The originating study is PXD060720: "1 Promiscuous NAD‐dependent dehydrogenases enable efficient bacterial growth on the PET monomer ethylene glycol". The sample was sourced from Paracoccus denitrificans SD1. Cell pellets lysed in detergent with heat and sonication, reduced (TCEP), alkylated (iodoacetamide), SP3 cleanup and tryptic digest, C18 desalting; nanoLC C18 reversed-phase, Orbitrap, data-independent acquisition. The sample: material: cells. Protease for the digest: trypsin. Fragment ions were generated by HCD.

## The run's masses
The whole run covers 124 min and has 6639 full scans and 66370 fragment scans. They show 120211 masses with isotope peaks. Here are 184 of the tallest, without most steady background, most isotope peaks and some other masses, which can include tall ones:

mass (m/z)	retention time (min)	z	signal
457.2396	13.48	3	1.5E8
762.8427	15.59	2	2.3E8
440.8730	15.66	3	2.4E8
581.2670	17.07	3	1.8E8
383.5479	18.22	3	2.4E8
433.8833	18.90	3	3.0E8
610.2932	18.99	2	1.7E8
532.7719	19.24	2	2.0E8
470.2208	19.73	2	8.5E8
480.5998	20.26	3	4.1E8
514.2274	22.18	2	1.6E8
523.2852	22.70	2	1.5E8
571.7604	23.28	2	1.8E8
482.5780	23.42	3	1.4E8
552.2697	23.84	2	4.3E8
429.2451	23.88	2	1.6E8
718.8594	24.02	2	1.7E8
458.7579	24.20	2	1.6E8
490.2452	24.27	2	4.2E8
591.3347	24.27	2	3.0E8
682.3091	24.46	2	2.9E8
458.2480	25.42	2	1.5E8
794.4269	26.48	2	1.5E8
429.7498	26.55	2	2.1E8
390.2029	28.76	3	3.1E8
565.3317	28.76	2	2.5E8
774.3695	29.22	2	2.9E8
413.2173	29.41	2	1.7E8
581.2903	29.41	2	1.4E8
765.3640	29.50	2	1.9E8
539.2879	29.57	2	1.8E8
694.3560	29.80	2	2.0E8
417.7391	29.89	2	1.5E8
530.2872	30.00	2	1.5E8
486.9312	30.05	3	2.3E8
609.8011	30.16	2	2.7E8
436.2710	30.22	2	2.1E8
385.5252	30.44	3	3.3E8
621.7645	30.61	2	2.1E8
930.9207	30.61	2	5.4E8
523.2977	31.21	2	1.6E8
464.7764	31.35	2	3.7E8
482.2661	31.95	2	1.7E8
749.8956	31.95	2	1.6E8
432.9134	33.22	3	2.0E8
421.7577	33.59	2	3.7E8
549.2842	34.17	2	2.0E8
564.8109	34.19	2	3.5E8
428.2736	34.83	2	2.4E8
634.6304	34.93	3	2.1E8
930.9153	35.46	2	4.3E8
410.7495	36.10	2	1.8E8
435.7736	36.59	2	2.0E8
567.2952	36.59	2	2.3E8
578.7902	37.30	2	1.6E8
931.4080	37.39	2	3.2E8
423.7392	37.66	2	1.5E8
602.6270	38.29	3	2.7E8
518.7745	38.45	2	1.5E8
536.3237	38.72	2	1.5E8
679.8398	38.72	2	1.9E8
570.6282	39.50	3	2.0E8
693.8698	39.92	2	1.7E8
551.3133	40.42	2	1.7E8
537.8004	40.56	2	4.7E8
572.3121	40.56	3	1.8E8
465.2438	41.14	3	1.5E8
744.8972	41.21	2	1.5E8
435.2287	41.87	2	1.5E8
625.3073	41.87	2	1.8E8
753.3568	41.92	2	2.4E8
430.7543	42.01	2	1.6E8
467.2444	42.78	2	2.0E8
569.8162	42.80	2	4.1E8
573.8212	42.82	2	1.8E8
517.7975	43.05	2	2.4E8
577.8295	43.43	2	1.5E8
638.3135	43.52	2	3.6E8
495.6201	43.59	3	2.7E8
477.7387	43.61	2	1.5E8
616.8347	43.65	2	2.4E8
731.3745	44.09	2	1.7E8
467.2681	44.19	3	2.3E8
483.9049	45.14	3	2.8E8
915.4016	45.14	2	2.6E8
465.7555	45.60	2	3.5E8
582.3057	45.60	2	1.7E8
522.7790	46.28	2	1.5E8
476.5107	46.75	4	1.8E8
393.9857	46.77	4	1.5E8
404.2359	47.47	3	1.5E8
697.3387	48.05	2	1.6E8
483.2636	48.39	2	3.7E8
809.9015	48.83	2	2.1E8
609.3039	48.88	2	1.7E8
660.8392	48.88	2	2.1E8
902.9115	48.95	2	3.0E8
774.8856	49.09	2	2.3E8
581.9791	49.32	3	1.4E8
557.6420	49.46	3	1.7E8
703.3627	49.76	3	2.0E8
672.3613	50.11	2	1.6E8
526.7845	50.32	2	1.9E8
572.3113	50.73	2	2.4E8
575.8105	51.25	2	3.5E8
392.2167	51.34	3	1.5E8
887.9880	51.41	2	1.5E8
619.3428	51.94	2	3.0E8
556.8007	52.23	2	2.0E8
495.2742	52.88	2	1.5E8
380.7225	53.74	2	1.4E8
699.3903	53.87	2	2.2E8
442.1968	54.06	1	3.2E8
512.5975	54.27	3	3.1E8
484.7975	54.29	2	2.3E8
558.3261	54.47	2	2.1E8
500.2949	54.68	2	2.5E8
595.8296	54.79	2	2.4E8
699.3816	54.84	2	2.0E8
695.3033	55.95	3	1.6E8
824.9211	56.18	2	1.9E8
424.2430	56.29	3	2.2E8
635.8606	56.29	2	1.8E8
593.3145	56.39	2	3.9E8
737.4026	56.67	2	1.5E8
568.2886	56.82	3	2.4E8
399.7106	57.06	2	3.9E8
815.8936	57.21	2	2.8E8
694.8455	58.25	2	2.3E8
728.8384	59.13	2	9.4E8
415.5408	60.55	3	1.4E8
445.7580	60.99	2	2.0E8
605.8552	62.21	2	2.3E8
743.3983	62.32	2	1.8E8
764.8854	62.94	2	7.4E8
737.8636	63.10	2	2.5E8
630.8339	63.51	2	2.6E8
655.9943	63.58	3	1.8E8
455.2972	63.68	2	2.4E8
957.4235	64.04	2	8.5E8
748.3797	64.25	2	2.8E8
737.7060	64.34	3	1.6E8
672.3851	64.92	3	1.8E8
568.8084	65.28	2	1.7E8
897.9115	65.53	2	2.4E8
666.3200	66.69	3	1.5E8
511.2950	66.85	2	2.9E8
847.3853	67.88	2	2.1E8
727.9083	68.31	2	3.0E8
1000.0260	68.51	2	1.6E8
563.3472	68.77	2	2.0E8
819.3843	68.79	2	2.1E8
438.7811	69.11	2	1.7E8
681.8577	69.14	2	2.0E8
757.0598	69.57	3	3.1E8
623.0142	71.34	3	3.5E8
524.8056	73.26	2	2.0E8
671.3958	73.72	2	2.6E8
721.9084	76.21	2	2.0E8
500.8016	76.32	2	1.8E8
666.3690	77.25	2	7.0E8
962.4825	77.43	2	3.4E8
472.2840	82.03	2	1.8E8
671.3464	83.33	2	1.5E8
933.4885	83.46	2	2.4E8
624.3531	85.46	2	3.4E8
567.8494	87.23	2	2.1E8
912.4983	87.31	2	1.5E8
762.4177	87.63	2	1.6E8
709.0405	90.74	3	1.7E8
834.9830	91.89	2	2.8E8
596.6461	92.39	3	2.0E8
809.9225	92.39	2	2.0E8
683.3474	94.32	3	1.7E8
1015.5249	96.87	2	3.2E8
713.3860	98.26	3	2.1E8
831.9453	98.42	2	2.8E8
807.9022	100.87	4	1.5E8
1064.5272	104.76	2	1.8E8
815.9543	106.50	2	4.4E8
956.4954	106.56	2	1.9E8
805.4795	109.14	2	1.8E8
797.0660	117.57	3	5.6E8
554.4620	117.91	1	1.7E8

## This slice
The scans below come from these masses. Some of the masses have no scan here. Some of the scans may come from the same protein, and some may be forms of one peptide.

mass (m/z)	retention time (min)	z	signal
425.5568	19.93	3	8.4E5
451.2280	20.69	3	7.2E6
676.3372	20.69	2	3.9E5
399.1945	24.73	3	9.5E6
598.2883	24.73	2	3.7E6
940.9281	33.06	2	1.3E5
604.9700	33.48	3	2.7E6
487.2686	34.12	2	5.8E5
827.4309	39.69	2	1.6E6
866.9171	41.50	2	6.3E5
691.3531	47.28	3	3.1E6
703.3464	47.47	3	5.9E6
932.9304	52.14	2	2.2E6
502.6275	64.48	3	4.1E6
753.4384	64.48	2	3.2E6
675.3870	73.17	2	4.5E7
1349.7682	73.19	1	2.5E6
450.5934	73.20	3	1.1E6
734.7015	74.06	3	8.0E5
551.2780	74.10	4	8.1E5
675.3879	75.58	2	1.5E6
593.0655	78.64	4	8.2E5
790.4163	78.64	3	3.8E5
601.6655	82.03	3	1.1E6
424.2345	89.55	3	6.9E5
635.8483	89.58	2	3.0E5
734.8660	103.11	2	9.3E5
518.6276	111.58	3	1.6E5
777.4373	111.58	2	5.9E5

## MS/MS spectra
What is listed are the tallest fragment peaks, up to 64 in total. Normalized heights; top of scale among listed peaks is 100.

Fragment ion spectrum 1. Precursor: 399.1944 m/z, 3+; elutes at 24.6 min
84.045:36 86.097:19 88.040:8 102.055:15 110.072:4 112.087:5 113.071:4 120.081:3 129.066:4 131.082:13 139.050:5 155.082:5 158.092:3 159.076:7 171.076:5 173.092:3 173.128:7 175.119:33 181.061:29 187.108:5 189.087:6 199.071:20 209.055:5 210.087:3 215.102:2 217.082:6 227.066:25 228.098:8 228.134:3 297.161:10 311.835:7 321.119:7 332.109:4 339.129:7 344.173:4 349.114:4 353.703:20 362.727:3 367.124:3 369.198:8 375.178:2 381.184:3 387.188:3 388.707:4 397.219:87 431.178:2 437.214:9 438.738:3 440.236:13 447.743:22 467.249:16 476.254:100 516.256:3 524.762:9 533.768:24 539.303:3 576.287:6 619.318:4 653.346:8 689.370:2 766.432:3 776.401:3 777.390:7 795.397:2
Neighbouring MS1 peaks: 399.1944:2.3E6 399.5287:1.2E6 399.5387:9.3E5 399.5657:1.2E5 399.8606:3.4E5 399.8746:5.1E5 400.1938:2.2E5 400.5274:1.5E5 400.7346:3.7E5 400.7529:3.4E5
Peaks accounted for: 175.12 -> y1 +R, 437.21 -> y3 +FD, 297.16 -> y4++ +R, 353.70 -> y5++ +I, 397.22 -> y6++ +S, 447.74 -> y7++ +T, 476.25 -> y8++ +G, 533.77 -> y9++ +D, 158.09 -> y1-NH3, 576.29 -> y4-NH3, 689.37 -> y5-NH3, 776.40 -> y6-NH3, 388.71 -> y6-NH3++, 438.74 -> y7-H2O++, 467.25 -> y8-H2O++, 524.76 -> y9-H2O++, 227.07 -> b2-H2O, 102.06 -> a1, 217.08 -> a2, 131.08 -> int(GT-CO), 159.08 -> int(GT), 171.08 -> int(TS-H2O), 189.09 -> int(TS), 84.05 -> Imm-E-H2O, 86.10 -> Imm-L/I, 88.04 -> Imm-D, 112.09 -> Imm-R-NH3, 120.08 -> Imm-F
Suggested sequence: EDGTSIRFDR
Probability: 99%
Probable co-eluting peptide: TDDVINVAGHR [z=3] - 332.11 -> b3, 369.20 -> y3, 431.18 -> b4, 440.24 -> y4, 539.30 -> y5, 653.35 -> y6, 766.43 -> y7

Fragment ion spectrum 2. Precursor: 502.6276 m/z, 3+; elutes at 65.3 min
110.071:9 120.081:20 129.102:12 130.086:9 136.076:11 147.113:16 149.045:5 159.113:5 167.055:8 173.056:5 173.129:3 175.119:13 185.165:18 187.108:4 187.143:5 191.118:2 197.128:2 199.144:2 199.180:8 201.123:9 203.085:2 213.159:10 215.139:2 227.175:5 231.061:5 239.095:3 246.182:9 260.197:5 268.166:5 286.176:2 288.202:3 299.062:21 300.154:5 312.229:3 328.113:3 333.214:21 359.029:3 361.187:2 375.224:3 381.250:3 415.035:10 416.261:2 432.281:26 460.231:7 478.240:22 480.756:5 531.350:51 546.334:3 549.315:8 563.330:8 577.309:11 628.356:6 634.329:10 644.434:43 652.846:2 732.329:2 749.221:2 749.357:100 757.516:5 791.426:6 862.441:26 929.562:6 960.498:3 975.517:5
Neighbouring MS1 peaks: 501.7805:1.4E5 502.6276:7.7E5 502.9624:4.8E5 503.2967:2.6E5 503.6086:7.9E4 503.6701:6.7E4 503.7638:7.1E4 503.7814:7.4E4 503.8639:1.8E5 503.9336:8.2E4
Peaks accounted for: 147.11 -> y1 +K, 246.18 -> y2 +V, 333.21 -> y3 +S, 432.28 -> y4 +V, 531.35 -> y5 +V, 644.43 -> y6 +I, 757.52 -> y7 +I, 929.56 -> y9 +GD, 478.24 -> b4, 577.31 -> b5 +V, 634.33 -> b6 +G, 749.36 -> b7 +D, 862.44 -> b8 +I, 975.52 -> b9 +I, 129.10 -> y1-H2O, 130.09 -> y1-NH3, 460.23 -> b4-H2O, 732.33 -> b7-NH3, 549.32 -> a5, 159.11 -> int(SV-CO), 173.06 -> int(GD), 185.17 -> int(IV-CO), 187.11 -> int(SV), 199.14 -> int(VV), 199.18 -> int(II-CO), 213.16 -> int(IV), 227.18 -> int(II), 268.17 -> int(VVS-H2O), 286.18 -> int(VVS), 312.23 -> int(IVV), 136.08 -> Imm-Y
Suggested sequence: RYASVGDIIVVSVK
Probability: 99%

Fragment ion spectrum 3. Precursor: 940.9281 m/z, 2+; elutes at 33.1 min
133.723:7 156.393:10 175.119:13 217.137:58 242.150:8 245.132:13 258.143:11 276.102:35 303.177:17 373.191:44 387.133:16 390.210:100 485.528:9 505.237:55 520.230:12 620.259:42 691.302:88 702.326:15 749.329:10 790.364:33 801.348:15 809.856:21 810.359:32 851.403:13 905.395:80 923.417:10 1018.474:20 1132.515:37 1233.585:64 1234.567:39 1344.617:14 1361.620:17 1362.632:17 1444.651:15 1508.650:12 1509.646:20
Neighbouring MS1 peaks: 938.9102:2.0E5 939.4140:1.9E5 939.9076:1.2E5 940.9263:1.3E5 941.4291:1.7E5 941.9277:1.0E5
Peaks accounted for: 175.12 -> y1 +R, 303.18 -> y3 +GA, 390.21 -> y4 +S, 505.24 -> y5 +N[Deamidated], 620.26 -> y6 +D, 691.30 -> y7 +A, 790.36 -> y8 +V, 905.40 -> y9 +D, 1018.47 -> y10 +L, 1132.52 -> y11 +N, 1233.59 -> y12 +T, 1361.62 -> y13 +Q, 1508.65 -> y14 +M[Oxidation], 245.13 -> b2 +MI, 373.19 -> b3 +Q, 520.23 -> b4 +M[Oxidation], 749.33 -> b6 +QT, 1344.62 -> y13-NH3, 809.86 -> y15-H2O++, 810.36 -> y15-NH3++, 217.14 -> a2, 242.15 -> int(IQ), 276.10 -> int(QM[Oxidation]), 1362.63 -> y13 iso1, 1509.65 -> y14 iso1
Suggested sequence: MIQM[Oxidation]QTNLDVADN[Deamidated]SGAR
Probability: 99%

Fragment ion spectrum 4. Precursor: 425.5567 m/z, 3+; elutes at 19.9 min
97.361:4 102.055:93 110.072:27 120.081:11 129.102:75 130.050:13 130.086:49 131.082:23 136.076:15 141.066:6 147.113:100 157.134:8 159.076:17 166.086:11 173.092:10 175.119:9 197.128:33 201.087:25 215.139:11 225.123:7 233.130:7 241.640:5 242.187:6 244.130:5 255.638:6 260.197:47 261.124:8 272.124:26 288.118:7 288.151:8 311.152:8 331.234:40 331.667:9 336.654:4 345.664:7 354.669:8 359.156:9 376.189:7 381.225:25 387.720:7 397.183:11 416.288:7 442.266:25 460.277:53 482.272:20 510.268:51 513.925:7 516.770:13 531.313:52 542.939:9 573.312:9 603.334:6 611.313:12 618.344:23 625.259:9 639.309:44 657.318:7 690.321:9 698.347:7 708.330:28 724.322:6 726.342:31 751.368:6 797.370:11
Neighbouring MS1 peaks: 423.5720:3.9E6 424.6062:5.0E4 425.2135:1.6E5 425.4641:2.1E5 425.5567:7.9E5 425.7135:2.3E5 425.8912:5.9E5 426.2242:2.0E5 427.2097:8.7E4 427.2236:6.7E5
Peaks accounted for: 147.11 -> y1 +K, 260.20 -> y2 +L, 331.23 -> y3 +A, 460.28 -> y4 +E, 531.31 -> y5 +A, 618.34 -> y6 +S, 516.77 -> y9++ +REE, 573.31 -> y10++ +L, 657.32 -> b5, 129.10 -> y1-H2O, 130.09 -> y1-NH3, 242.19 -> y2-H2O, 442.27 -> y4-H2O, 225.12 -> b2-H2O, 381.23 -> b3-H2O, 510.27 -> b4-H2O, 255.64 -> b4-H2O++, 639.31 -> b5-H2O, 726.34 -> b6-H2O, 102.06 -> a1, 215.14 -> a2, 131.08 -> int(SA-CO), 141.07 -> int(SA-H2O), 159.08 -> int(SA), 173.09 -> int(AE-CO), 201.09 -> int(AE), 272.12 -> int(AEA), 288.12 -> int(ESA), 359.16 -> int(SAEA)
Suggested sequence: ELREESAEALK
Probability: 99%

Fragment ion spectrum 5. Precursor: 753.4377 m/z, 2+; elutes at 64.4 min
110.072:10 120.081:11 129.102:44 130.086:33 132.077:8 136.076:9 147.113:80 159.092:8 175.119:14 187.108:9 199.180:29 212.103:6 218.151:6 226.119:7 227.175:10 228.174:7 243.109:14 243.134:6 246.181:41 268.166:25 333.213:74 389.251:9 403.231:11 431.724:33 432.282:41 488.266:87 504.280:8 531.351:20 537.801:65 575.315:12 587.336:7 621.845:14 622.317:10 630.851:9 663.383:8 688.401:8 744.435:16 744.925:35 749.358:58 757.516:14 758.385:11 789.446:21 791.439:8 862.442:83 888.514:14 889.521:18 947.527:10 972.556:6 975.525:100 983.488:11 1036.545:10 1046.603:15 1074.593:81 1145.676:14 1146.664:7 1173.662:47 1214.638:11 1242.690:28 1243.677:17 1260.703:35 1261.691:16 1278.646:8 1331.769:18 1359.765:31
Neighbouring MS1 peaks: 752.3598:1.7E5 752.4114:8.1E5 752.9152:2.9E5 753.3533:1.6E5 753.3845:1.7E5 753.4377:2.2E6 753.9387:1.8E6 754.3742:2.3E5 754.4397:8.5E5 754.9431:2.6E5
Same neutral mass as scan 2, in a different charge state. The peaks in common include that scan's b8, b9, y1, y2, y3, y4, y5 and y7.
Peaks accounted for: 147.11 -> y1 +K, 246.18 -> y2 +V, 333.21 -> y3 +S, 432.28 -> y4 +V, 531.35 -> y5 +V, 757.52 -> y7 +II, 749.36 -> b7, 862.44 -> b8 +I, 431.72 -> b8++, 975.53 -> b9 +I, 488.27 -> b9++, 1074.59 -> b10 +V, 537.80 -> b10++, 1173.66 -> b11 +V, 587.34 -> b11++, 1260.70 -> b12 +S, 630.85 -> b12++, 1359.77 -> b13 +V, 129.10 -> y1-H2O, 130.09 -> y1-NH3, 1242.69 -> b12-H2O, 1243.68 -> b12-NH3, 621.85 -> b12-H2O++, 947.53 -> a9, 1046.60 -> a10, 1331.77 -> a13, 744.44 -> p-H2O++, 744.93 -> p-NH3++, 187.11 -> int(SV), 199.18 -> int(II-CO), 227.18 -> int(II), 136.08 -> Imm-Y
Suggested sequence: RYASVGDIIVVSVK
Probability: 99%

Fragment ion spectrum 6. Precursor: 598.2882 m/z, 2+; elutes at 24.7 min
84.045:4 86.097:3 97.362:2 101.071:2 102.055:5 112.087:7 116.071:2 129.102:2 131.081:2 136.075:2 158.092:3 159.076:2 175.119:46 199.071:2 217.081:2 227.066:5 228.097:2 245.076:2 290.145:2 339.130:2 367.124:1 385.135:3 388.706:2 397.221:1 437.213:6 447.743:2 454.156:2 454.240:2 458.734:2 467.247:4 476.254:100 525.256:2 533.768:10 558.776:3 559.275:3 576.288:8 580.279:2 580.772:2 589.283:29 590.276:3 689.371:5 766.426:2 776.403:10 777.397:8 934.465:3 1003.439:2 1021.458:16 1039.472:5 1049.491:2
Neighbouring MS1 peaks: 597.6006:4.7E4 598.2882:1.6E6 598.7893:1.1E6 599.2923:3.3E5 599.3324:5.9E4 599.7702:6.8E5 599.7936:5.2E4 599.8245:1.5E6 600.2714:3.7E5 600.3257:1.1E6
The same neutral mass as scan 1, at another charge and at about the same time. Recurring here: scan 1's y1, y3, y6++, y7++, y8++ and y9++.
Peaks accounted for: 175.12 -> y1 +R, 290.15 -> y2 +D, 437.21 -> y3 +F, 397.22 -> y6++ +SIR, 447.74 -> y7++ +T, 476.25 -> y8++ +G, 533.77 -> y9++ +D, 245.08 -> b2 +ED, 1021.46 -> b9, 158.09 -> y1-NH3, 576.29 -> y4-NH3, 689.37 -> y5-NH3, 776.40 -> y6-NH3, 388.71 -> y6-NH3++, 934.47 -> y8-NH3, 467.25 -> y8-H2O++, 1049.49 -> y9-NH3, 525.26 -> y9-NH3++, 227.07 -> b2-H2O, 385.14 -> b4-H2O, 1003.44 -> b9-H2O, 102.06 -> a1, 217.08 -> a2, 589.28 -> p-H2O++, 131.08 -> int(GT-CO), 159.08 -> int(GT), 84.05 -> Imm-E-H2O, 86.10 -> Imm-L/I, 112.09 -> Imm-R-NH3
Suggested sequence: EDGTSIRFDR
Probability: 99%

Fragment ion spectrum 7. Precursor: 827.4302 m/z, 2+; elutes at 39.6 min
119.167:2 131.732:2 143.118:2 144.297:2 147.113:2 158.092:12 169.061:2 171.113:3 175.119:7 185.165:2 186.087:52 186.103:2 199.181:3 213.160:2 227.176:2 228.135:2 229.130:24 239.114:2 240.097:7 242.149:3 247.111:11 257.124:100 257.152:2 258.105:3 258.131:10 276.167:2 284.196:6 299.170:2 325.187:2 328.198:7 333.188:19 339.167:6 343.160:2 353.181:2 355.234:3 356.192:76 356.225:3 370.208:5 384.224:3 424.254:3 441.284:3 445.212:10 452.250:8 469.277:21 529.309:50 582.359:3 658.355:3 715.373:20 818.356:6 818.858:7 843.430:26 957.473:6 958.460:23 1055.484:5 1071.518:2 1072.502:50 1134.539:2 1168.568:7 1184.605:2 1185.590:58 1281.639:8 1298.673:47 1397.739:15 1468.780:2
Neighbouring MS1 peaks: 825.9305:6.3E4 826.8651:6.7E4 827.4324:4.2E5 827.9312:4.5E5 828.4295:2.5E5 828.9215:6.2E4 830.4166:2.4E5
Peaks accounted for: 175.12 -> y1 +R, 276.17 -> y2 +T, 333.19 -> y3 +G, 529.31 -> y5 +PV, 658.36 -> y6 +E, 715.37 -> y7 +G, 843.43 -> y8 +Q, 958.46 -> y9 +N[Deamidated], 1072.50 -> y10 +N, 1185.59 -> y11 +L, 1298.67 -> y12 +I, 1397.74 -> y13 +V, 1468.78 -> y14 +A, 186.09 -> b2 +NA, 257.12 -> b3 +A, 356.19 -> b4 +V, 469.28 -> b5 +I, 582.36 -> b6 +L, 1055.48 -> y10-NH3, 1168.57 -> y11-NH3, 1281.64 -> y12-NH3, 169.06 -> b2-NH3, 239.11 -> b3-H2O, 240.10 -> b3-NH3, 339.17 -> b4-NH3, 452.25 -> b5-NH3, 158.09 -> a2, 229.13 -> a3, 328.20 -> a4, 441.28 -> a5, 143.12 -> int(AV-CO), 171.11 -> int(AV), 185.17 -> int(VI-CO), 199.18 -> int(IL-CO), 213.16 -> int(VI), 227.18 -> int(IL), 228.14 -> int(LN), 242.15 -> int(AAV), 284.20 -> int(AVI), 343.16 -> int(LNN[Deamidated]), 355.23 -> int(AAVI)
Suggested sequence: NAAVILNN[Deamidated]QGEPVGTR
Probability: 90%
Other candidates: NAAVILN[Deamidated]NQGEPVGTR (5%)
The site of the modification is ambiguous.

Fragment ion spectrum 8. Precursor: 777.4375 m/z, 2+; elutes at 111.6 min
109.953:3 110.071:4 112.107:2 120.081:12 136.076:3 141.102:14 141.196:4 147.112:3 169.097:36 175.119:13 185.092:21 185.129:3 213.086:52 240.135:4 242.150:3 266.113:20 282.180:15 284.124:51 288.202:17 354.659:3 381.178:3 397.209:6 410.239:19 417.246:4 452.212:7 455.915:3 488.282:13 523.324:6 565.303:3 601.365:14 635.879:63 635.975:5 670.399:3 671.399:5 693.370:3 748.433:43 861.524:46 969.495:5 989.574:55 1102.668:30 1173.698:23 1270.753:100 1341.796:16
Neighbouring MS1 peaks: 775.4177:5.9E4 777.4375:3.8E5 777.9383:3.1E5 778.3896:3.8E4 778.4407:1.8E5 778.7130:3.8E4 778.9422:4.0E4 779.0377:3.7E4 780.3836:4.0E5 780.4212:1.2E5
Peaks accounted for: 175.12 -> y1 +R, 288.20 -> y2 +I, 417.25 -> y3 +E, 488.28 -> y4 +A, 601.37 -> y5 +L, 748.43 -> y6 +F, 861.52 -> y7 +L, 989.57 -> y8 +Q, 1102.67 -> y9 +L, 1173.70 -> y10 +A, 1270.75 -> y11 +P, 635.88 -> y11++, 1341.80 -> y12 +A, 671.40 -> y12++, 213.09 -> b2 +DP, 284.12 -> b3 +A, 381.18 -> b4 +P, 452.21 -> b5 +A, 565.30 -> b6 +L, 693.37 -> b7 +Q, 266.11 -> b3-H2O, 185.09 -> a2, 141.10 -> int(PA-CO), 169.10 -> int(PA), 185.13 -> int(AL), 240.14 -> int(APA), 242.15 -> int(LQ), 282.18 -> int(PAL), 410.24 -> int(PALQ), 523.32 -> int(PALQL), 120.08 -> Imm-F
Suggested sequence: DPAPALQLFLAEIR
Probability: 99%

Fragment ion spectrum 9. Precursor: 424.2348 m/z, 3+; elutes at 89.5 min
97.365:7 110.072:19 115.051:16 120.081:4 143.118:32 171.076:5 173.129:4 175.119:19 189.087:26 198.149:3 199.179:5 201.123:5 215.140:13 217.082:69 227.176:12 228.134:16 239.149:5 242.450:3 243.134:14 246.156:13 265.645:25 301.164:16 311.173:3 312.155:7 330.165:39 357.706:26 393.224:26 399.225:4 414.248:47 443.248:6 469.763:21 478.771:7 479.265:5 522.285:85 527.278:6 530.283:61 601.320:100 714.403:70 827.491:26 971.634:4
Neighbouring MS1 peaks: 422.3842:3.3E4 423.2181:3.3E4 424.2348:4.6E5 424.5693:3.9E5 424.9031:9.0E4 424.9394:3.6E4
Peaks accounted for: 175.12 -> y1 +R, 246.16 -> y2 +A, 393.22 -> y3 +F, 530.28 -> y4 +H, 265.65 -> y4++, 601.32 -> y5 +A, 301.16 -> y5++, 714.40 -> y6 +L, 357.71 -> y6++, 827.49 -> y7 +L, 414.25 -> y7++, 478.77 -> y8++ +E, 522.29 -> y9++ +S, 115.05 -> b2 +GG, 228.13 -> b3 +L, 469.76 -> y8-H2O++, 173.13 -> int(LS-CO), 189.09 -> int(SE-CO), 199.18 -> int(LL-CO), 201.12 -> int(LS), 215.14 -> int(EL-CO), 217.08 -> int(SE), 227.18 -> int(LL), 243.13 -> int(EL), 312.16 -> int(LSE-H2O), 330.17 -> int(LSE), 443.25 -> int(LSEL), 110.07 -> Imm-H, 120.08 -> Imm-F
Suggested sequence: GGLSELLAHFAR
Probability: 99%

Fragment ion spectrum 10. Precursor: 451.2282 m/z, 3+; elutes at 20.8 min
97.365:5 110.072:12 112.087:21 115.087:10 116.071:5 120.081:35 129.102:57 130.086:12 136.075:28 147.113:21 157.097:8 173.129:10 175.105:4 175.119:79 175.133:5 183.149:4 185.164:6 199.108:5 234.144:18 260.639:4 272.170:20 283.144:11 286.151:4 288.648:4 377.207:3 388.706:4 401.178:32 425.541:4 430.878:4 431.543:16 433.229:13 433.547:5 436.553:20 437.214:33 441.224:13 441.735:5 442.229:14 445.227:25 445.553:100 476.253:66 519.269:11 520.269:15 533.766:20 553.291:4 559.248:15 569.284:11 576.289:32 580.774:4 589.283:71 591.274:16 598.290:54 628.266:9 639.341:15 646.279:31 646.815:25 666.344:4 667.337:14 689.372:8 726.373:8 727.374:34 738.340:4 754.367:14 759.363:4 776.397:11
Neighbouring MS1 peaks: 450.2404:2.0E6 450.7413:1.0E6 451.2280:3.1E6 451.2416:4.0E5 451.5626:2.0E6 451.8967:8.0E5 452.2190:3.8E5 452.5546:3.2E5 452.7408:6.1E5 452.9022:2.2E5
Against scan 6, this peptide measures about 156.10 Da heavier. The peaks in common include scan 6's y1, y3, y8++ and y9++. Moved by the same mass: scan 6's b2 to 401.18 (b3 here).
Peaks accounted for: 175.12 -> y1 +R, 437.21 -> y3 +FD, 476.25 -> y8++, 533.77 -> y9++ +D, 598.29 -> y10++ +E, 286.15 -> b2 +RE, 401.18 -> b3 +D, 559.25 -> b5 +GT, 646.28 -> b6 +S, 759.36 -> b7 +I, 589.28 -> b10++ +RFD, 576.29 -> y4-NH3, 288.65 -> y4-NH3++, 689.37 -> y5-NH3, 776.40 -> y6-NH3, 388.71 -> y6-NH3++, 628.27 -> b6-H2O, 580.77 -> b10-NH3++, 445.23 -> p-H2O+++, 445.55 -> p-NH3+++, 112.09 -> Imm-R-NH3, 120.08 -> Imm-F
Suggested sequence: REDGTSIRFDR
Probability: 99%

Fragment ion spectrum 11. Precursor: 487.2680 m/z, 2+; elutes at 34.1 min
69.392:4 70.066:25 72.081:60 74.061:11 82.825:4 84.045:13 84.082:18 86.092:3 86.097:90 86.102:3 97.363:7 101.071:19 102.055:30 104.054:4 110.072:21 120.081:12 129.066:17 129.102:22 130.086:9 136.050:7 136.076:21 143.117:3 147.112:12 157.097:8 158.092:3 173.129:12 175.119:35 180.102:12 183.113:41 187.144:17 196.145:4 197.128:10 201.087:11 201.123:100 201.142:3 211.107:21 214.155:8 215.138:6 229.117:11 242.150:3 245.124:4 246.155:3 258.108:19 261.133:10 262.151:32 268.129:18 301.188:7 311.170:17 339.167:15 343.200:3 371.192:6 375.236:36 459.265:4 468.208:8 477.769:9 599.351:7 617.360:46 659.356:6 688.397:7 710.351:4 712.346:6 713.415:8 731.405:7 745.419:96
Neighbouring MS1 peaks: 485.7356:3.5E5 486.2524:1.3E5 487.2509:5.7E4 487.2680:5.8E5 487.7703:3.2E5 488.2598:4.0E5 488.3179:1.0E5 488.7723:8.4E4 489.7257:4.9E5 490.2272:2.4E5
Peaks accounted for: 175.12 -> y1 +R, 262.15 -> y2 +S, 375.24 -> y3 +I, 617.36 -> y5 +EL, 688.40 -> y6 +A, 745.42 -> y7 +G, 229.12 -> b2 +EV, 158.09 -> y1-NH3, 245.12 -> y2-NH3, 599.35 -> y5-H2O, 211.11 -> b2-H2O, 268.13 -> b3-H2O, 339.17 -> b4-H2O, 468.21 -> b5-H2O, 102.06 -> a1, 201.12 -> a2, 101.07 -> int(GA-CO), 129.07 -> int(GA), 129.10 -> int(VG-CO), 157.10 -> int(VG), 201.09 -> int(AE), 258.11 -> int(GAE), 371.19 -> int(GAEL), 72.08 -> Imm-V, 84.05 -> Imm-E-H2O, 86.10 -> Imm-L/I
Suggested sequence: EVGAELISR
Probability: 99%

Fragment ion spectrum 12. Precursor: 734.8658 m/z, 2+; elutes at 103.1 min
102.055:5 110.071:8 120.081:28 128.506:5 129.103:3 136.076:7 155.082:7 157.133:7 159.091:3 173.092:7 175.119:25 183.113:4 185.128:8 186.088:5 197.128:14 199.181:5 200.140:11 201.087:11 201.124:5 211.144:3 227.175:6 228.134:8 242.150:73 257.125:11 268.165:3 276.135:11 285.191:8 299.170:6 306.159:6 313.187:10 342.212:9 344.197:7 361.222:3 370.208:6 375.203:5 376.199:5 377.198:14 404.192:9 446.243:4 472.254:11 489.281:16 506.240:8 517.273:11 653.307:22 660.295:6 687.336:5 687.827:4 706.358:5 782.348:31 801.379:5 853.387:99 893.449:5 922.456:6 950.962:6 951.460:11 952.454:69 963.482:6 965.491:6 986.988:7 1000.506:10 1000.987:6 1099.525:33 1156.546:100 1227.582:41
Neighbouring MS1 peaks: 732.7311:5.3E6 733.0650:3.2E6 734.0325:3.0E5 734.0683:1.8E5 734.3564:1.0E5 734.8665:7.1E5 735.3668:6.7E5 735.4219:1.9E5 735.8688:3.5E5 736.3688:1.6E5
Peaks accounted for: 175.12 -> y1 +R, 306.16 -> y2 +M, 377.20 -> y3 +A, 506.24 -> y4 +E, 653.31 -> y5 +F, 782.35 -> y6 +E, 853.39 -> y7 +A, 952.45 -> y8 +V, 1099.53 -> y9 +F, 1156.55 -> y10 +G, 1227.58 -> y11 +A, 706.36 -> y13++ +AL, 242.15 -> b3 +GAL, 313.19 -> b4 +A, 370.21 -> b5 +G, 517.27 -> b6 +F, 285.19 -> a4, 342.21 -> a5, 489.28 -> a6, 157.13 -> int(AL-CO), 173.09 -> int(AE-CO), 185.13 -> int(AL), 201.09 -> int(AE), 276.14 -> int(AGF), 375.20 -> int(AGFV), 102.06 -> Imm-E, 120.08 -> Imm-F
Suggested sequence: GALAGFVAEFEAMR
Probability: 99%

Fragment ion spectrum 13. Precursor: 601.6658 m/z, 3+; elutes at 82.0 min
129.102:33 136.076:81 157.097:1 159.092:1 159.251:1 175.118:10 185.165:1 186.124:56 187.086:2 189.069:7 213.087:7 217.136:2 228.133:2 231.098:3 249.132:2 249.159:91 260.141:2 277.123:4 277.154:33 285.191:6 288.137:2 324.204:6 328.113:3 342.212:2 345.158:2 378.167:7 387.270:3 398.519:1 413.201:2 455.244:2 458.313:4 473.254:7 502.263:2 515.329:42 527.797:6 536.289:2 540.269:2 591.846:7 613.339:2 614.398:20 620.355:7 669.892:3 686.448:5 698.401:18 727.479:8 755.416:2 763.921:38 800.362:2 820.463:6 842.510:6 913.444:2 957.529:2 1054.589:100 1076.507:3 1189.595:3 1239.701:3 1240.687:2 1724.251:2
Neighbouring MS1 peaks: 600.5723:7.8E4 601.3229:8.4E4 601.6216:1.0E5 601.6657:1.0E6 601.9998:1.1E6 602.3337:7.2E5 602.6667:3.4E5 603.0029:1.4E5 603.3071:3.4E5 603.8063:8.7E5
Peaks accounted for: 175.12 -> y1 +R, 387.27 -> y3 +VL, 458.31 -> y4 +A, 515.33 -> y5 +G, 614.40 -> y6 +V, 727.48 -> y7 +I, 842.51 -> y8 +D, 957.53 -> y9 +D, 1054.59 -> y10 +P, 527.80 -> y10++, 591.85 -> y11++ +K, 1239.70 -> y12 +G, 620.36 -> y12++, 669.89 -> y13++ +V, 698.40 -> y14++ +G, 763.92 -> y15++ +M, 820.46 -> y16++ +L, 277.15 -> b2 +YL, 1076.51 -> b10, 1189.60 -> b11 +I, 249.16 -> a2, 129.10 -> int(GV-CO), 157.10 -> int(GV), 186.12 -> int(GK), 189.07 -> int(MG), 213.09 -> int(PD), 228.13 -> int(VGA), 285.19 -> int(VGK), 288.14 -> int(MGV), 328.11 -> int(PDD), 342.21 -> int(GVGK), 345.16 -> int(MGVG), 540.27 -> int(PDDIV), 136.08 -> Imm-Y
Suggested sequence: YLMGVGKPDDIVGAVLR
Probability: 99%

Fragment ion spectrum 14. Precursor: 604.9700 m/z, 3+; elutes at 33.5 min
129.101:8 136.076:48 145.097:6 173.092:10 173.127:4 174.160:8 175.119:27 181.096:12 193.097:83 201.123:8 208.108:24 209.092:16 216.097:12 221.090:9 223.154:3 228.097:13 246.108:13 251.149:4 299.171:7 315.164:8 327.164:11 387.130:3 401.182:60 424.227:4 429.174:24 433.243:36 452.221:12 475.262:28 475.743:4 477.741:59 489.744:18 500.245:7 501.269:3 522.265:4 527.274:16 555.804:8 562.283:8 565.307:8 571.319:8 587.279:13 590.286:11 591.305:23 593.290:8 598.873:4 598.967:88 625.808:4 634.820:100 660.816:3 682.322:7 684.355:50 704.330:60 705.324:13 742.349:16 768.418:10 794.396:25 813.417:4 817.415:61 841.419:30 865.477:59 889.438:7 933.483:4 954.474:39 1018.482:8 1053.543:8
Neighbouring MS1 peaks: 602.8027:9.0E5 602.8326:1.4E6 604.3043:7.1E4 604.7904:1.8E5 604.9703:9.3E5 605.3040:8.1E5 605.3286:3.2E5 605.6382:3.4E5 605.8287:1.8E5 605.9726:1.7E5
Peaks accounted for: 175.12 -> y1 +R, 475.26 -> y4 +AQT, 590.29 -> y5 +D, 704.33 -> y6 +N, 817.42 -> y7 +L, 954.47 -> y8 +H, 477.74 -> y8++, 1053.54 -> y9 +V, 527.27 -> y9++, 591.31 -> y11++ +GA, 634.82 -> y12++ +S, 684.36 -> y13++ +V, 794.40 -> y15++ +GY, 562.28 -> y16+++ +P, 625.81 -> y12-H2O++, 208.11 -> b2-H2O, 209.09 -> b2-NH3, 429.17 -> b4-NH3, 742.35 -> b8-H2O, 841.42 -> b9-H2O, 489.74 -> b10-H2O++, 660.82 -> b13-H2O++, 598.97 -> p-H2O+++, 193.10 -> int(GY-CO), 216.10 -> int(SGA), 221.09 -> int(GY), 223.15 -> int(HL-CO), 251.15 -> int(HL), 315.16 -> int(VSGA), 136.08 -> Imm-Y
Suggested sequence: QPGYVSGAVHLNDAQTR
Probability: 99%

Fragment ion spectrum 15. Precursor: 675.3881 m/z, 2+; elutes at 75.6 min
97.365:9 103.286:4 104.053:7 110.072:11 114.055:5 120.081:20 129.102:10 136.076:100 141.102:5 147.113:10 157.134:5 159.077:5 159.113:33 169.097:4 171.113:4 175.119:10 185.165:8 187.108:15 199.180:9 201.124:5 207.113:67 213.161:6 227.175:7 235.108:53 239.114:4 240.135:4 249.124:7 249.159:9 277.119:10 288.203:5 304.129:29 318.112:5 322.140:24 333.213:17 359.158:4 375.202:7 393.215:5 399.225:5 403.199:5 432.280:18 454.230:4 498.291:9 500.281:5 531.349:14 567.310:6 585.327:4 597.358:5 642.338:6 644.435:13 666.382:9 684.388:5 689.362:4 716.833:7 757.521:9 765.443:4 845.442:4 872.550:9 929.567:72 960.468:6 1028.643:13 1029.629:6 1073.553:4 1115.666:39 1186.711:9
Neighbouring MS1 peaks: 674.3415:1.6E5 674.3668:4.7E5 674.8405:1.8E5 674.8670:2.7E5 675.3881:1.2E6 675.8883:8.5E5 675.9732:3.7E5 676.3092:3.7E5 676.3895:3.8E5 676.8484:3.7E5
Against scan 5, the neutral mass is about 156.10 Da lighter. Recurring here: that scan's y1, y3, y4, y5 and y7.
Peaks accounted for: 147.11 -> y1 +K, 333.21 -> y3 +SV, 432.28 -> y4 +V, 531.35 -> y5 +V, 644.44 -> y6 +I, 757.52 -> y7 +I, 872.55 -> y8 +D, 929.57 -> y9 +G, 1028.64 -> y10 +V, 1115.67 -> y11 +S, 1186.71 -> y12 +A, 235.11 -> b2 +YA, 322.14 -> b3 +S, 129.10 -> y1-H2O, 304.13 -> b3-H2O, 403.20 -> b4-H2O, 207.11 -> a2, 666.38 -> p-H2O++, 159.08 -> int(AS), 159.11 -> int(SV-CO), 169.10 -> int(SV-H2O), 185.17 -> int(IV-CO), 187.11 -> int(SV), 199.18 -> int(II-CO), 213.16 -> int(IV), 227.18 -> int(II), 359.16 -> int(SVGD), 399.23 -> int(GDII), 136.08 -> Imm-Y
Suggested sequence: YASVGDIIVVSVK
Probability: 99%

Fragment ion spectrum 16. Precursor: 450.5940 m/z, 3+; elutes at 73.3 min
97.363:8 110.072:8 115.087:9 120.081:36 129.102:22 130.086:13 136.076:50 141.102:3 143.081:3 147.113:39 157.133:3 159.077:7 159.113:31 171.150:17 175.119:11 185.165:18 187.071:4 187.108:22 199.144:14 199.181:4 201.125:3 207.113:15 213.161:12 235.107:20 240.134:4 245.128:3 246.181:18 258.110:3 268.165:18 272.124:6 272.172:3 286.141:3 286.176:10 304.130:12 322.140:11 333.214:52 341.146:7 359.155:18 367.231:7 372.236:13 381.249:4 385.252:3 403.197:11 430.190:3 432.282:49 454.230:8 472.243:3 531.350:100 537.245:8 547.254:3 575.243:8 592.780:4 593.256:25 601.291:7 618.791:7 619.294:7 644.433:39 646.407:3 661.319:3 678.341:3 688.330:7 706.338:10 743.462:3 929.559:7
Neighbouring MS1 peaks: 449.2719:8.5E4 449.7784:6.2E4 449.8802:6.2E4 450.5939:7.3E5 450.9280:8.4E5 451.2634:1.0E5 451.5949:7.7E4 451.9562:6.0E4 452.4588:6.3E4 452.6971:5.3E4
The same neutral mass as scan 15, in a different charge state, but 2 min earlier. Shared peaks include scan 15's b2, b3, y1, y3, y4, y5, y6 and y9.
Peaks accounted for: 147.11 -> y1 +K, 246.18 -> y2 +V, 333.21 -> y3 +S, 432.28 -> y4 +V, 531.35 -> y5 +V, 644.43 -> y6 +I, 929.56 -> y9 +GDI, 235.11 -> b2 +YA, 322.14 -> b3 +S, 593.26 -> b6 +VGD, 706.34 -> b7 +I, 129.10 -> y1-H2O, 130.09 -> y1-NH3, 304.13 -> b3-H2O, 403.20 -> b4-H2O, 575.24 -> b6-H2O, 688.33 -> b7-H2O, 207.11 -> a2, 678.34 -> a7, 159.08 -> int(AS), 159.11 -> int(SV-CO), 171.15 -> int(VV-CO), 185.17 -> int(IV-CO), 187.11 -> int(SV), 199.14 -> int(VV), 213.16 -> int(IV), 268.17 -> int(VVS-H2O), 272.12 -> int(VGD), 286.14 -> int(GDI), 286.18 -> int(VVS), 359.16 -> int(SVGD), 136.08 -> Imm-Y
Suggested sequence: YASVGDIIVVSVK
Probability: 99%

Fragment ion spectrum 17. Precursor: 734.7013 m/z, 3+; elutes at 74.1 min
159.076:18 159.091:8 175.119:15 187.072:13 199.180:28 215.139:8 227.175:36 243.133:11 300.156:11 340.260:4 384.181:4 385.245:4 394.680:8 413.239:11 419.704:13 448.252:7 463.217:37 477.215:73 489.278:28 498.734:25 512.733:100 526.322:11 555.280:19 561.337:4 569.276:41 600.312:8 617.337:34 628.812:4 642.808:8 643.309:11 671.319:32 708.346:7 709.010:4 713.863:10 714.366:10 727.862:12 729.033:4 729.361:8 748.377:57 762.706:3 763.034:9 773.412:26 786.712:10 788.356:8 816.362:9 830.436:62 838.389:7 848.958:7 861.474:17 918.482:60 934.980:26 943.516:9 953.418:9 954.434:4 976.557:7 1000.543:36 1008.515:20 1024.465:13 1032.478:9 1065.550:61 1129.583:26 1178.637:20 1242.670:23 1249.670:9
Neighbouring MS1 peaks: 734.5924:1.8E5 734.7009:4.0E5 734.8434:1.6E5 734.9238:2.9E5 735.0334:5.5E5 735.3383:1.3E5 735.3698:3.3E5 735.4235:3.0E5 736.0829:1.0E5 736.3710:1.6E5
Peaks accounted for: 175.12 -> y1 +R, 489.28 -> y5, 617.34 -> y6 +Q, 748.38 -> y7 +M, 918.48 -> y9 +GI, 1065.55 -> y10 +F, 1178.64 -> y11 +L, 1249.67 -> y12 +A, 848.96 -> y16++, 934.98 -> y18++ +GD, 1008.52 -> y19++ +F, 187.07 -> b2 +DA, 816.36 -> b8, 953.42 -> b9 +H, 477.22 -> b9++, 1024.47 -> b10 +A, 512.73 -> b10++, 569.28 -> b11++ +L, 642.81 -> b12++ +F, 671.32 -> b13++ +G, 727.86 -> b14++ +I, 600.31 -> y6-NH3, 713.86 -> y14-NH3++, 159.08 -> a2, 643.31 -> b12++ iso1, 714.37 -> y14-NH3++ iso1
Suggested sequence: DAFGDRPGHALFGIMQGGVTR
Probability: 99%
Probable co-eluting peptide: IILEGIGPDISSVR [z=2] - 227.18 -> b2, 340.26 -> b3, 448.25 -> y4, 526.32 -> b5, 561.34 -> y5, 773.41 -> y7, 830.44 -> y8, 943.52 -> y9, 1000.54 -> y10, 1129.58 -> y11, 1242.67 -> y12

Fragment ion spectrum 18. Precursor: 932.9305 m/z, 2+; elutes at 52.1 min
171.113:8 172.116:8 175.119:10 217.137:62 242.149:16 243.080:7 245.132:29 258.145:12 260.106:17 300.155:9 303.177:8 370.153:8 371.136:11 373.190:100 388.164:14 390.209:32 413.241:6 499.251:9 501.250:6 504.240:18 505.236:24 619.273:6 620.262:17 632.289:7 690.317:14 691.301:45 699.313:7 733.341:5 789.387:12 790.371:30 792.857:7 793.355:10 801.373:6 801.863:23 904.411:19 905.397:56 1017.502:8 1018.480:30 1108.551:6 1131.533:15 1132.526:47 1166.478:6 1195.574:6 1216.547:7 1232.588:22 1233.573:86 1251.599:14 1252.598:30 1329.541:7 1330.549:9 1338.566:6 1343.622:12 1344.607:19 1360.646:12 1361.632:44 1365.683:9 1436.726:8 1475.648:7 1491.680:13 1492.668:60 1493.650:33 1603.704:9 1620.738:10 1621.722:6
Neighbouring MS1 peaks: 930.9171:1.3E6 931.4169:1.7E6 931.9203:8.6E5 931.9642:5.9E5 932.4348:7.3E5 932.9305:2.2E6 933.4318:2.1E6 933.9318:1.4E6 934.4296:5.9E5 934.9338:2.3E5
Relative to scan 3, this peptide measures about 16.00 Da lighter. The peaks in common include that scan's y6, y7, y8, y9, y10, y11, y12 and y13. Shifted by that mass: scan 3's b6 to 733.34, y14 to 1492.67.
Peaks accounted for: 175.12 -> y1 +R, 303.18 -> y3 +GA, 390.21 -> y4 +S, 505.24 -> y5 +N[Deamidated], 620.26 -> y6 +D, 691.30 -> y7 +A, 790.37 -> y8 +V, 905.40 -> y9 +D, 1018.48 -> y10 +L, 1132.53 -> y11 +N, 1233.57 -> y12 +T, 1361.63 -> y13 +Q, 1492.67 -> y14 +M, 1620.74 -> y15 +Q, 245.13 -> b2 +MI, 373.19 -> b3 +Q, 632.29 -> b5 +MQ, 733.34 -> b6 +T, 1475.65 -> b13, 1216.55 -> y12-NH3, 1344.61 -> y13-NH3, 1603.70 -> y15-NH3, 801.86 -> y15-H2O++, 217.14 -> a2, 171.11 -> int(VA), 242.15 -> int(IQ), 260.11 -> int(QM), 388.16 -> int(QMQ), 501.25 -> int(IQMQ)
Suggested sequence: MIQMQTNLDVADN[Deamidated]SGAR
Probability: 99%

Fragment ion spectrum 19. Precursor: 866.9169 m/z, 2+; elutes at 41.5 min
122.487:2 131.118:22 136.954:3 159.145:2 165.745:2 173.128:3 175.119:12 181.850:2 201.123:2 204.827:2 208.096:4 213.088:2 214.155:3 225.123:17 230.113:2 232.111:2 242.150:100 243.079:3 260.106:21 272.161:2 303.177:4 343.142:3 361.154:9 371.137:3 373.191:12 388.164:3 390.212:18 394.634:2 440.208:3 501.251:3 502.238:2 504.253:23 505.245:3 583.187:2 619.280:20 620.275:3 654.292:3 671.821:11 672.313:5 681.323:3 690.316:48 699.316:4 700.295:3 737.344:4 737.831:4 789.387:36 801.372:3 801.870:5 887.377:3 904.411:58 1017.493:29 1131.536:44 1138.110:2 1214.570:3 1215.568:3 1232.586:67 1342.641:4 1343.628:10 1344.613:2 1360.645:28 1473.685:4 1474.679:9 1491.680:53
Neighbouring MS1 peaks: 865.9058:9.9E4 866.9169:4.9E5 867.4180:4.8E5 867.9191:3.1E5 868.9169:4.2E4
Compared with scan 18, the neutral mass is about 132.03 Da lighter. Shared peaks include scan 18's y1, y3 and y4. Moved by the same mass: scan 18's b13 to 1343.63 (b12 here), y14 to 1360.65 (y13 here).
Peaks accounted for: 175.12 -> y1 +R, 303.18 -> y3 +GA, 390.21 -> y4 +S, 504.25 -> y5 +N, 619.28 -> y6 +D, 690.32 -> y7 +A, 789.39 -> y8 +V, 904.41 -> y9 +D, 1017.49 -> y10 +L, 1131.54 -> y11 +N, 1232.59 -> y12 +T, 1360.65 -> y13 +Q, 1491.68 -> y14 +M, 242.15 -> b2 +IQ, 373.19 -> b3 +M, 501.25 -> b4 +Q, 1343.63 -> b12, 672.31 -> y7-H2O, 887.38 -> y9-NH3, 1214.57 -> y12-H2O, 1215.57 -> y12-NH3, 1342.64 -> y13-H2O, 671.82 -> y13-H2O++, 1473.69 -> y14-H2O, 737.34 -> y14-H2O++, 737.83 -> y14-NH3++, 801.37 -> y15-H2O++, 801.87 -> y15-NH3++, 225.12 -> b2-NH3, 699.32 -> b6-NH3, 214.16 -> a2, 230.11 -> int(QT), 232.11 -> int(QM-CO), 260.11 -> int(QM), 343.14 -> int(MQT-H2O), 361.15 -> int(MQT), 388.16 -> int(QMQ)
Suggested sequence: IQMQTNLDVADNSGAR
Probability: 99%

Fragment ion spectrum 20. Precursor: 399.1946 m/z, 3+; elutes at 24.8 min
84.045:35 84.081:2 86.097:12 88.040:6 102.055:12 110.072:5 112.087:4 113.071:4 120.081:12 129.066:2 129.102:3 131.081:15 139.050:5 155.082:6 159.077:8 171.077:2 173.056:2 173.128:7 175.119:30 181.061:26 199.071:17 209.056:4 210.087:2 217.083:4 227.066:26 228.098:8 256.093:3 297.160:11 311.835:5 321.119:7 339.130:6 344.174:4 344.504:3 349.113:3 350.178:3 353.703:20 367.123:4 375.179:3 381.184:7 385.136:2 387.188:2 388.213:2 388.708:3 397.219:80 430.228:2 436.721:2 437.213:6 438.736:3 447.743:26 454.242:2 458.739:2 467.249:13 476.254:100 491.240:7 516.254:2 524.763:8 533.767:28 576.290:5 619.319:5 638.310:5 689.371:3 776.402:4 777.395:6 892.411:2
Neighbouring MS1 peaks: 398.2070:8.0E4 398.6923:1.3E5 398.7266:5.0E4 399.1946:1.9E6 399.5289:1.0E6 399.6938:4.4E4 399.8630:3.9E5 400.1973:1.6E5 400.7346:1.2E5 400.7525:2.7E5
Same neutral mass as scan 6, in a different charge state and at about the same time. Shared peaks include that scan's y1, y3, y6++, y7++, y8++ and y9++.
Peaks accounted for: 175.12 -> y1 +R, 437.21 -> y3 +FD, 297.16 -> y4++ +R, 353.70 -> y5++ +I, 397.22 -> y6++ +S, 447.74 -> y7++ +T, 476.25 -> y8++ +G, 533.77 -> y9++ +D, 576.29 -> y4-NH3, 689.37 -> y5-NH3, 776.40 -> y6-NH3, 388.21 -> y6-H2O++, 388.71 -> y6-NH3++, 438.74 -> y7-H2O++, 467.25 -> y8-H2O++, 524.76 -> y9-H2O++, 227.07 -> b2-H2O, 385.14 -> b4-H2O, 102.06 -> a1, 217.08 -> a2, 131.08 -> int(GT-CO), 159.08 -> int(GT), 173.06 -> int(DG), 84.05 -> Imm-E-H2O, 86.10 -> Imm-L/I, 88.04 -> Imm-D, 112.09 -> Imm-R-NH3, 120.08 -> Imm-F
Suggested sequence: EDGTSIRFDR
Probability: 99%

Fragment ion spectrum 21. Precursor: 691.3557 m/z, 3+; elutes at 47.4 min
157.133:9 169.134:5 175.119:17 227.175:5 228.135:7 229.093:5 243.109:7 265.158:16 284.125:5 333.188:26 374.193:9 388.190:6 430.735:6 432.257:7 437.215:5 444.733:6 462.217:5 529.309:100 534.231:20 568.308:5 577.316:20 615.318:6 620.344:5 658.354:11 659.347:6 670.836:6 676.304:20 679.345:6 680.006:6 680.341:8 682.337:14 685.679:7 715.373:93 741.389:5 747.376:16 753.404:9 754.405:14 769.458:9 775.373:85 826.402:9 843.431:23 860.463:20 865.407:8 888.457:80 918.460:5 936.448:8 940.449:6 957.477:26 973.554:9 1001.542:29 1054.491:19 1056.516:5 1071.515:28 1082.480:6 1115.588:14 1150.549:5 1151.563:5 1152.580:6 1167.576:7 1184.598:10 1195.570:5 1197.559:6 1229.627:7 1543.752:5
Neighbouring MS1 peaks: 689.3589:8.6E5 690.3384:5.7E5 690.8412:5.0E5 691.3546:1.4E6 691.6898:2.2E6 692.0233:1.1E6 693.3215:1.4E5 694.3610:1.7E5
Compared with scan 7, this peptide measures about 418.20 Da heavier. The peaks in common include that scan's y1, y3, y5, y6, y7 and y8.
Peaks accounted for: 175.12 -> y1 +R, 333.19 -> y3 +GT, 432.26 -> y4 +V, 529.31 -> y5 +P, 265.16 -> y5++, 658.35 -> y6 +E, 715.37 -> y7 +G, 843.43 -> y8 +Q, 957.48 -> y9 +N, 1071.52 -> y10 +N, 1184.60 -> y11 +L, 534.23 -> b4, 676.30 -> b6 +AA, 775.37 -> b7 +V, 388.19 -> b7++, 888.46 -> b8 +I, 444.73 -> b8++, 1001.54 -> b9 +L, 1115.59 -> b10 +N, 1229.63 -> b11 +N, 615.32 -> b11++, 679.35 -> b12++ +Q, 1543.75 -> b14 +GE, 826.40 -> y8-NH3, 940.45 -> y9-NH3, 1054.49 -> y10-NH3, 1167.58 -> y11-NH3, 670.84 -> b12-NH3++, 747.38 -> a7, 860.46 -> a8, 685.68 -> p-NH3+++, 227.18 -> int(IL), 228.14 -> int(LN), 229.09 -> int(NN), 243.11 -> int(NQ), 284.13 -> int(GEP)
Suggested sequence: FDRN[Deamidated]AAVILNNQGEPVGTR
Probability: 95%

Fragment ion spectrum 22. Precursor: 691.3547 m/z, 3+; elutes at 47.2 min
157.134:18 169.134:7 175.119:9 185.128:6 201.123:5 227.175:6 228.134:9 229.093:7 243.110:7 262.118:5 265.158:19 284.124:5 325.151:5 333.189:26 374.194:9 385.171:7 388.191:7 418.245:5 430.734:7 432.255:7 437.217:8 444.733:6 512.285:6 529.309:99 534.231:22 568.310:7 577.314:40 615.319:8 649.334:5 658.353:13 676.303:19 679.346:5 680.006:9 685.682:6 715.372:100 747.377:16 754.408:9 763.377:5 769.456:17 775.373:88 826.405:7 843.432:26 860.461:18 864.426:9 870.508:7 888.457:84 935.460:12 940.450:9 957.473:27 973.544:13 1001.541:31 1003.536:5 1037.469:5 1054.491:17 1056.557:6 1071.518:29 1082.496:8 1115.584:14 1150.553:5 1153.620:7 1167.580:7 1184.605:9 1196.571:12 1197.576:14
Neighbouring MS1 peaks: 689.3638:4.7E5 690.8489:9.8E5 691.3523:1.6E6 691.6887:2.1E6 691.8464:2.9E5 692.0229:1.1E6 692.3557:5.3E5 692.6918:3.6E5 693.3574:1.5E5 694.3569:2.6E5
Same precursor as scan 21 and at about the same time. Recurring here: scan 21's y5, y5++, y6, y7, y8, y9, y10 and y11.
Peaks accounted for: 175.12 -> y1 +R, 333.19 -> y3 +GT, 432.26 -> y4 +V, 529.31 -> y5 +P, 265.16 -> y5++, 658.35 -> y6 +E, 715.37 -> y7 +G, 843.43 -> y8 +Q, 957.47 -> y9 +N, 1071.52 -> y10 +N, 1184.61 -> y11 +L, 534.23 -> b4, 676.30 -> b6 +AA, 775.37 -> b7 +V, 388.19 -> b7++, 888.46 -> b8 +I, 444.73 -> b8++, 1001.54 -> b9 +L, 1115.58 -> b10 +N, 615.32 -> b11++ +N, 679.35 -> b12++ +Q, 512.29 -> y5-NH3, 826.41 -> y8-NH3, 940.45 -> y9-NH3, 1054.49 -> y10-NH3, 1167.58 -> y11-NH3, 763.38 -> b14-H2O++, 747.38 -> a7, 860.46 -> a8, 973.54 -> a9, 685.68 -> p-NH3+++, 227.18 -> int(IL), 228.13 -> int(LN), 229.09 -> int(NN), 243.11 -> int(NQ), 284.12 -> int(GEP)
Suggested sequence: FDRN[Deamidated]AAVILNNQGEPVGTR
Probability: 95%

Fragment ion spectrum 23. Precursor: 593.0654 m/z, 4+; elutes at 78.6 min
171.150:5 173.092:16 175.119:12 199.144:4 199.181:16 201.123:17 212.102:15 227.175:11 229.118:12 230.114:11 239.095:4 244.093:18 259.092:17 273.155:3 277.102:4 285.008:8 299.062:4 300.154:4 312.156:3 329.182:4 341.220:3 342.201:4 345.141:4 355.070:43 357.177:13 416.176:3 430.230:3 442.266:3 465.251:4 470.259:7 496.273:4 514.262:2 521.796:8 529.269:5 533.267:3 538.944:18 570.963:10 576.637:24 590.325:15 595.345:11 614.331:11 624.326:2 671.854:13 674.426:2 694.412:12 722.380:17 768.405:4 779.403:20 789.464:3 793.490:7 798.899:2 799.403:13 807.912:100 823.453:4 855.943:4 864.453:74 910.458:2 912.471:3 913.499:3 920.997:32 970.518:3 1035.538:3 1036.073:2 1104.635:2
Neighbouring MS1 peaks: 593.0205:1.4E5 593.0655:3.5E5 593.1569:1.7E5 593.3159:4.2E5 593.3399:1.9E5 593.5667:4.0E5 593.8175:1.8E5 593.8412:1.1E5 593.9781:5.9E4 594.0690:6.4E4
Peaks accounted for: 175.12 -> y1 +R, 465.25 -> y8++, 521.80 -> y9++ +L, 590.33 -> y10++ +H, 671.85 -> y11++ +Y, 722.38 -> y12++ +T, 779.40 -> y13++ +N, 807.91 -> y14++ +G, 538.94 -> y14+++, 864.45 -> y15++ +L, 576.64 -> y15+++, 173.09 -> b2 +AT, 230.11 -> b3 +G, 416.18 -> b5 +AD, 921.00 -> b17++, 614.33 -> b17+++, 912.47 -> y8-NH3, 798.90 -> y14-H2O++, 799.40 -> y14-NH3++, 855.94 -> y15-NH3++, 212.10 -> b3-H2O, 199.18 -> int(IL-CO), 201.12 -> int(DI-CO), 227.18 -> int(IL), 229.12 -> int(DI), 244.09 -> int(GAD), 300.15 -> int(ADI), 342.20 -> int(DIL), 345.14 -> int(TGAD), 357.18 -> int(GADI)
Suggested sequence: ATGADILLGNTYHLMLRPGAER
Probability: 99%

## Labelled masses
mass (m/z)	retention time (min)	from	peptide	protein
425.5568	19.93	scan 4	ELREESAEALK	tgt
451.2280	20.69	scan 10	REDGTSIRFDR	rplN
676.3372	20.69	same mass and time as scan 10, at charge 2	REDGTSIRFDR	rplN
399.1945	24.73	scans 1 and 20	EDGTSIRFDR	rplN
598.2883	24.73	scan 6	EDGTSIRFDR	rplN
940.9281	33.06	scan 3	MIQM[Oxidation]QTNLDVADN[Deamidated]SGAR	rplN
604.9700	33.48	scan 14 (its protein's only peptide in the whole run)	QPGYVSGAVHLNDAQTR	Antibiotic biosynthesis monooxygenase (A1B1L6) (rests on one peptide)
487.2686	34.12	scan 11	EVGAELISR	Transcriptional regulator, LysR family (A1BA87)
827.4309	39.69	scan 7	NAAVILNN[Deamidated]QGEPVGTR (site uncertain)	rplN
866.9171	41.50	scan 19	IQMQTNLDVADNSGAR	rplN
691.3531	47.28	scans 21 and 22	FDRN[Deamidated]AAVILNNQGEPVGTR	rplN
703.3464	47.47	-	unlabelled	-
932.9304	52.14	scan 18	MIQMQTNLDVADN[Deamidated]SGAR	rplN
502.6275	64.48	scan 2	RYASVGDIIVVSVK	rplN
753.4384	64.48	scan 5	RYASVGDIIVVSVK	rplN
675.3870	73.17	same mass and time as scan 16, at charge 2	YASVGDIIVVSVK	rplN
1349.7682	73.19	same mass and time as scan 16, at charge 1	YASVGDIIVVSVK	rplN
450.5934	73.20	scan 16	YASVGDIIVVSVK	rplN
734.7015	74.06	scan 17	DAFGDRPGHALFGIMQGGVTR	tgt
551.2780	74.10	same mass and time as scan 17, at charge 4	DAFGDRPGHALFGIMQGGVTR	tgt
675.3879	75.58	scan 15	YASVGDIIVVSVK	rplN
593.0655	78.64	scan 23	ATGADILLGNTYHLMLRPGAER	tgt
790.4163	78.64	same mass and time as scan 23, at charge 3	ATGADILLGNTYHLMLRPGAER	tgt
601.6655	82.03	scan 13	YLMGVGKPDDIVGAVLR	tgt
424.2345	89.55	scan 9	GGLSELLAHFAR	Transcriptional regulator, LysR family (A1BA87)
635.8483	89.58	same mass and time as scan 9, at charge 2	GGLSELLAHFAR	Transcriptional regulator, LysR family (A1BA87)
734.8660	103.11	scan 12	GALAGFVAEFEAMR	tgt
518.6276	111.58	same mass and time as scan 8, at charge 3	DPAPALQLFLAEIR	Transcriptional regulator, LysR family (A1BA87)
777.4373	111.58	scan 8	DPAPALQLFLAEIR	Transcriptional regulator, LysR family (A1BA87)

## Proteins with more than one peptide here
- Scans 1, 2, 3, 5, 6, 7, 10, 15, 16, 18, 19, 20, 21 and 22: 8 peptides of Large ribosomal subunit protein uL14 (rplN, A1B037). These scans cover residues 1-17, 31-44 and 71-97 of its 122 residues.
- Scans 4, 12, 13, 17 and 23: 5 peptides of Queuine tRNA-ribosyltransferase (tgt, A1B392). These scans cover residues 56-77, 179-210, 249-265 and 359-372 of its 380 residues.
- Scans 8, 9 and 11: 3 peptides of Transcriptional regulator, LysR family (Pden_4367, A1BA87). These scans cover residues 42-50, 104-115 and 275-288 of its 300 residues.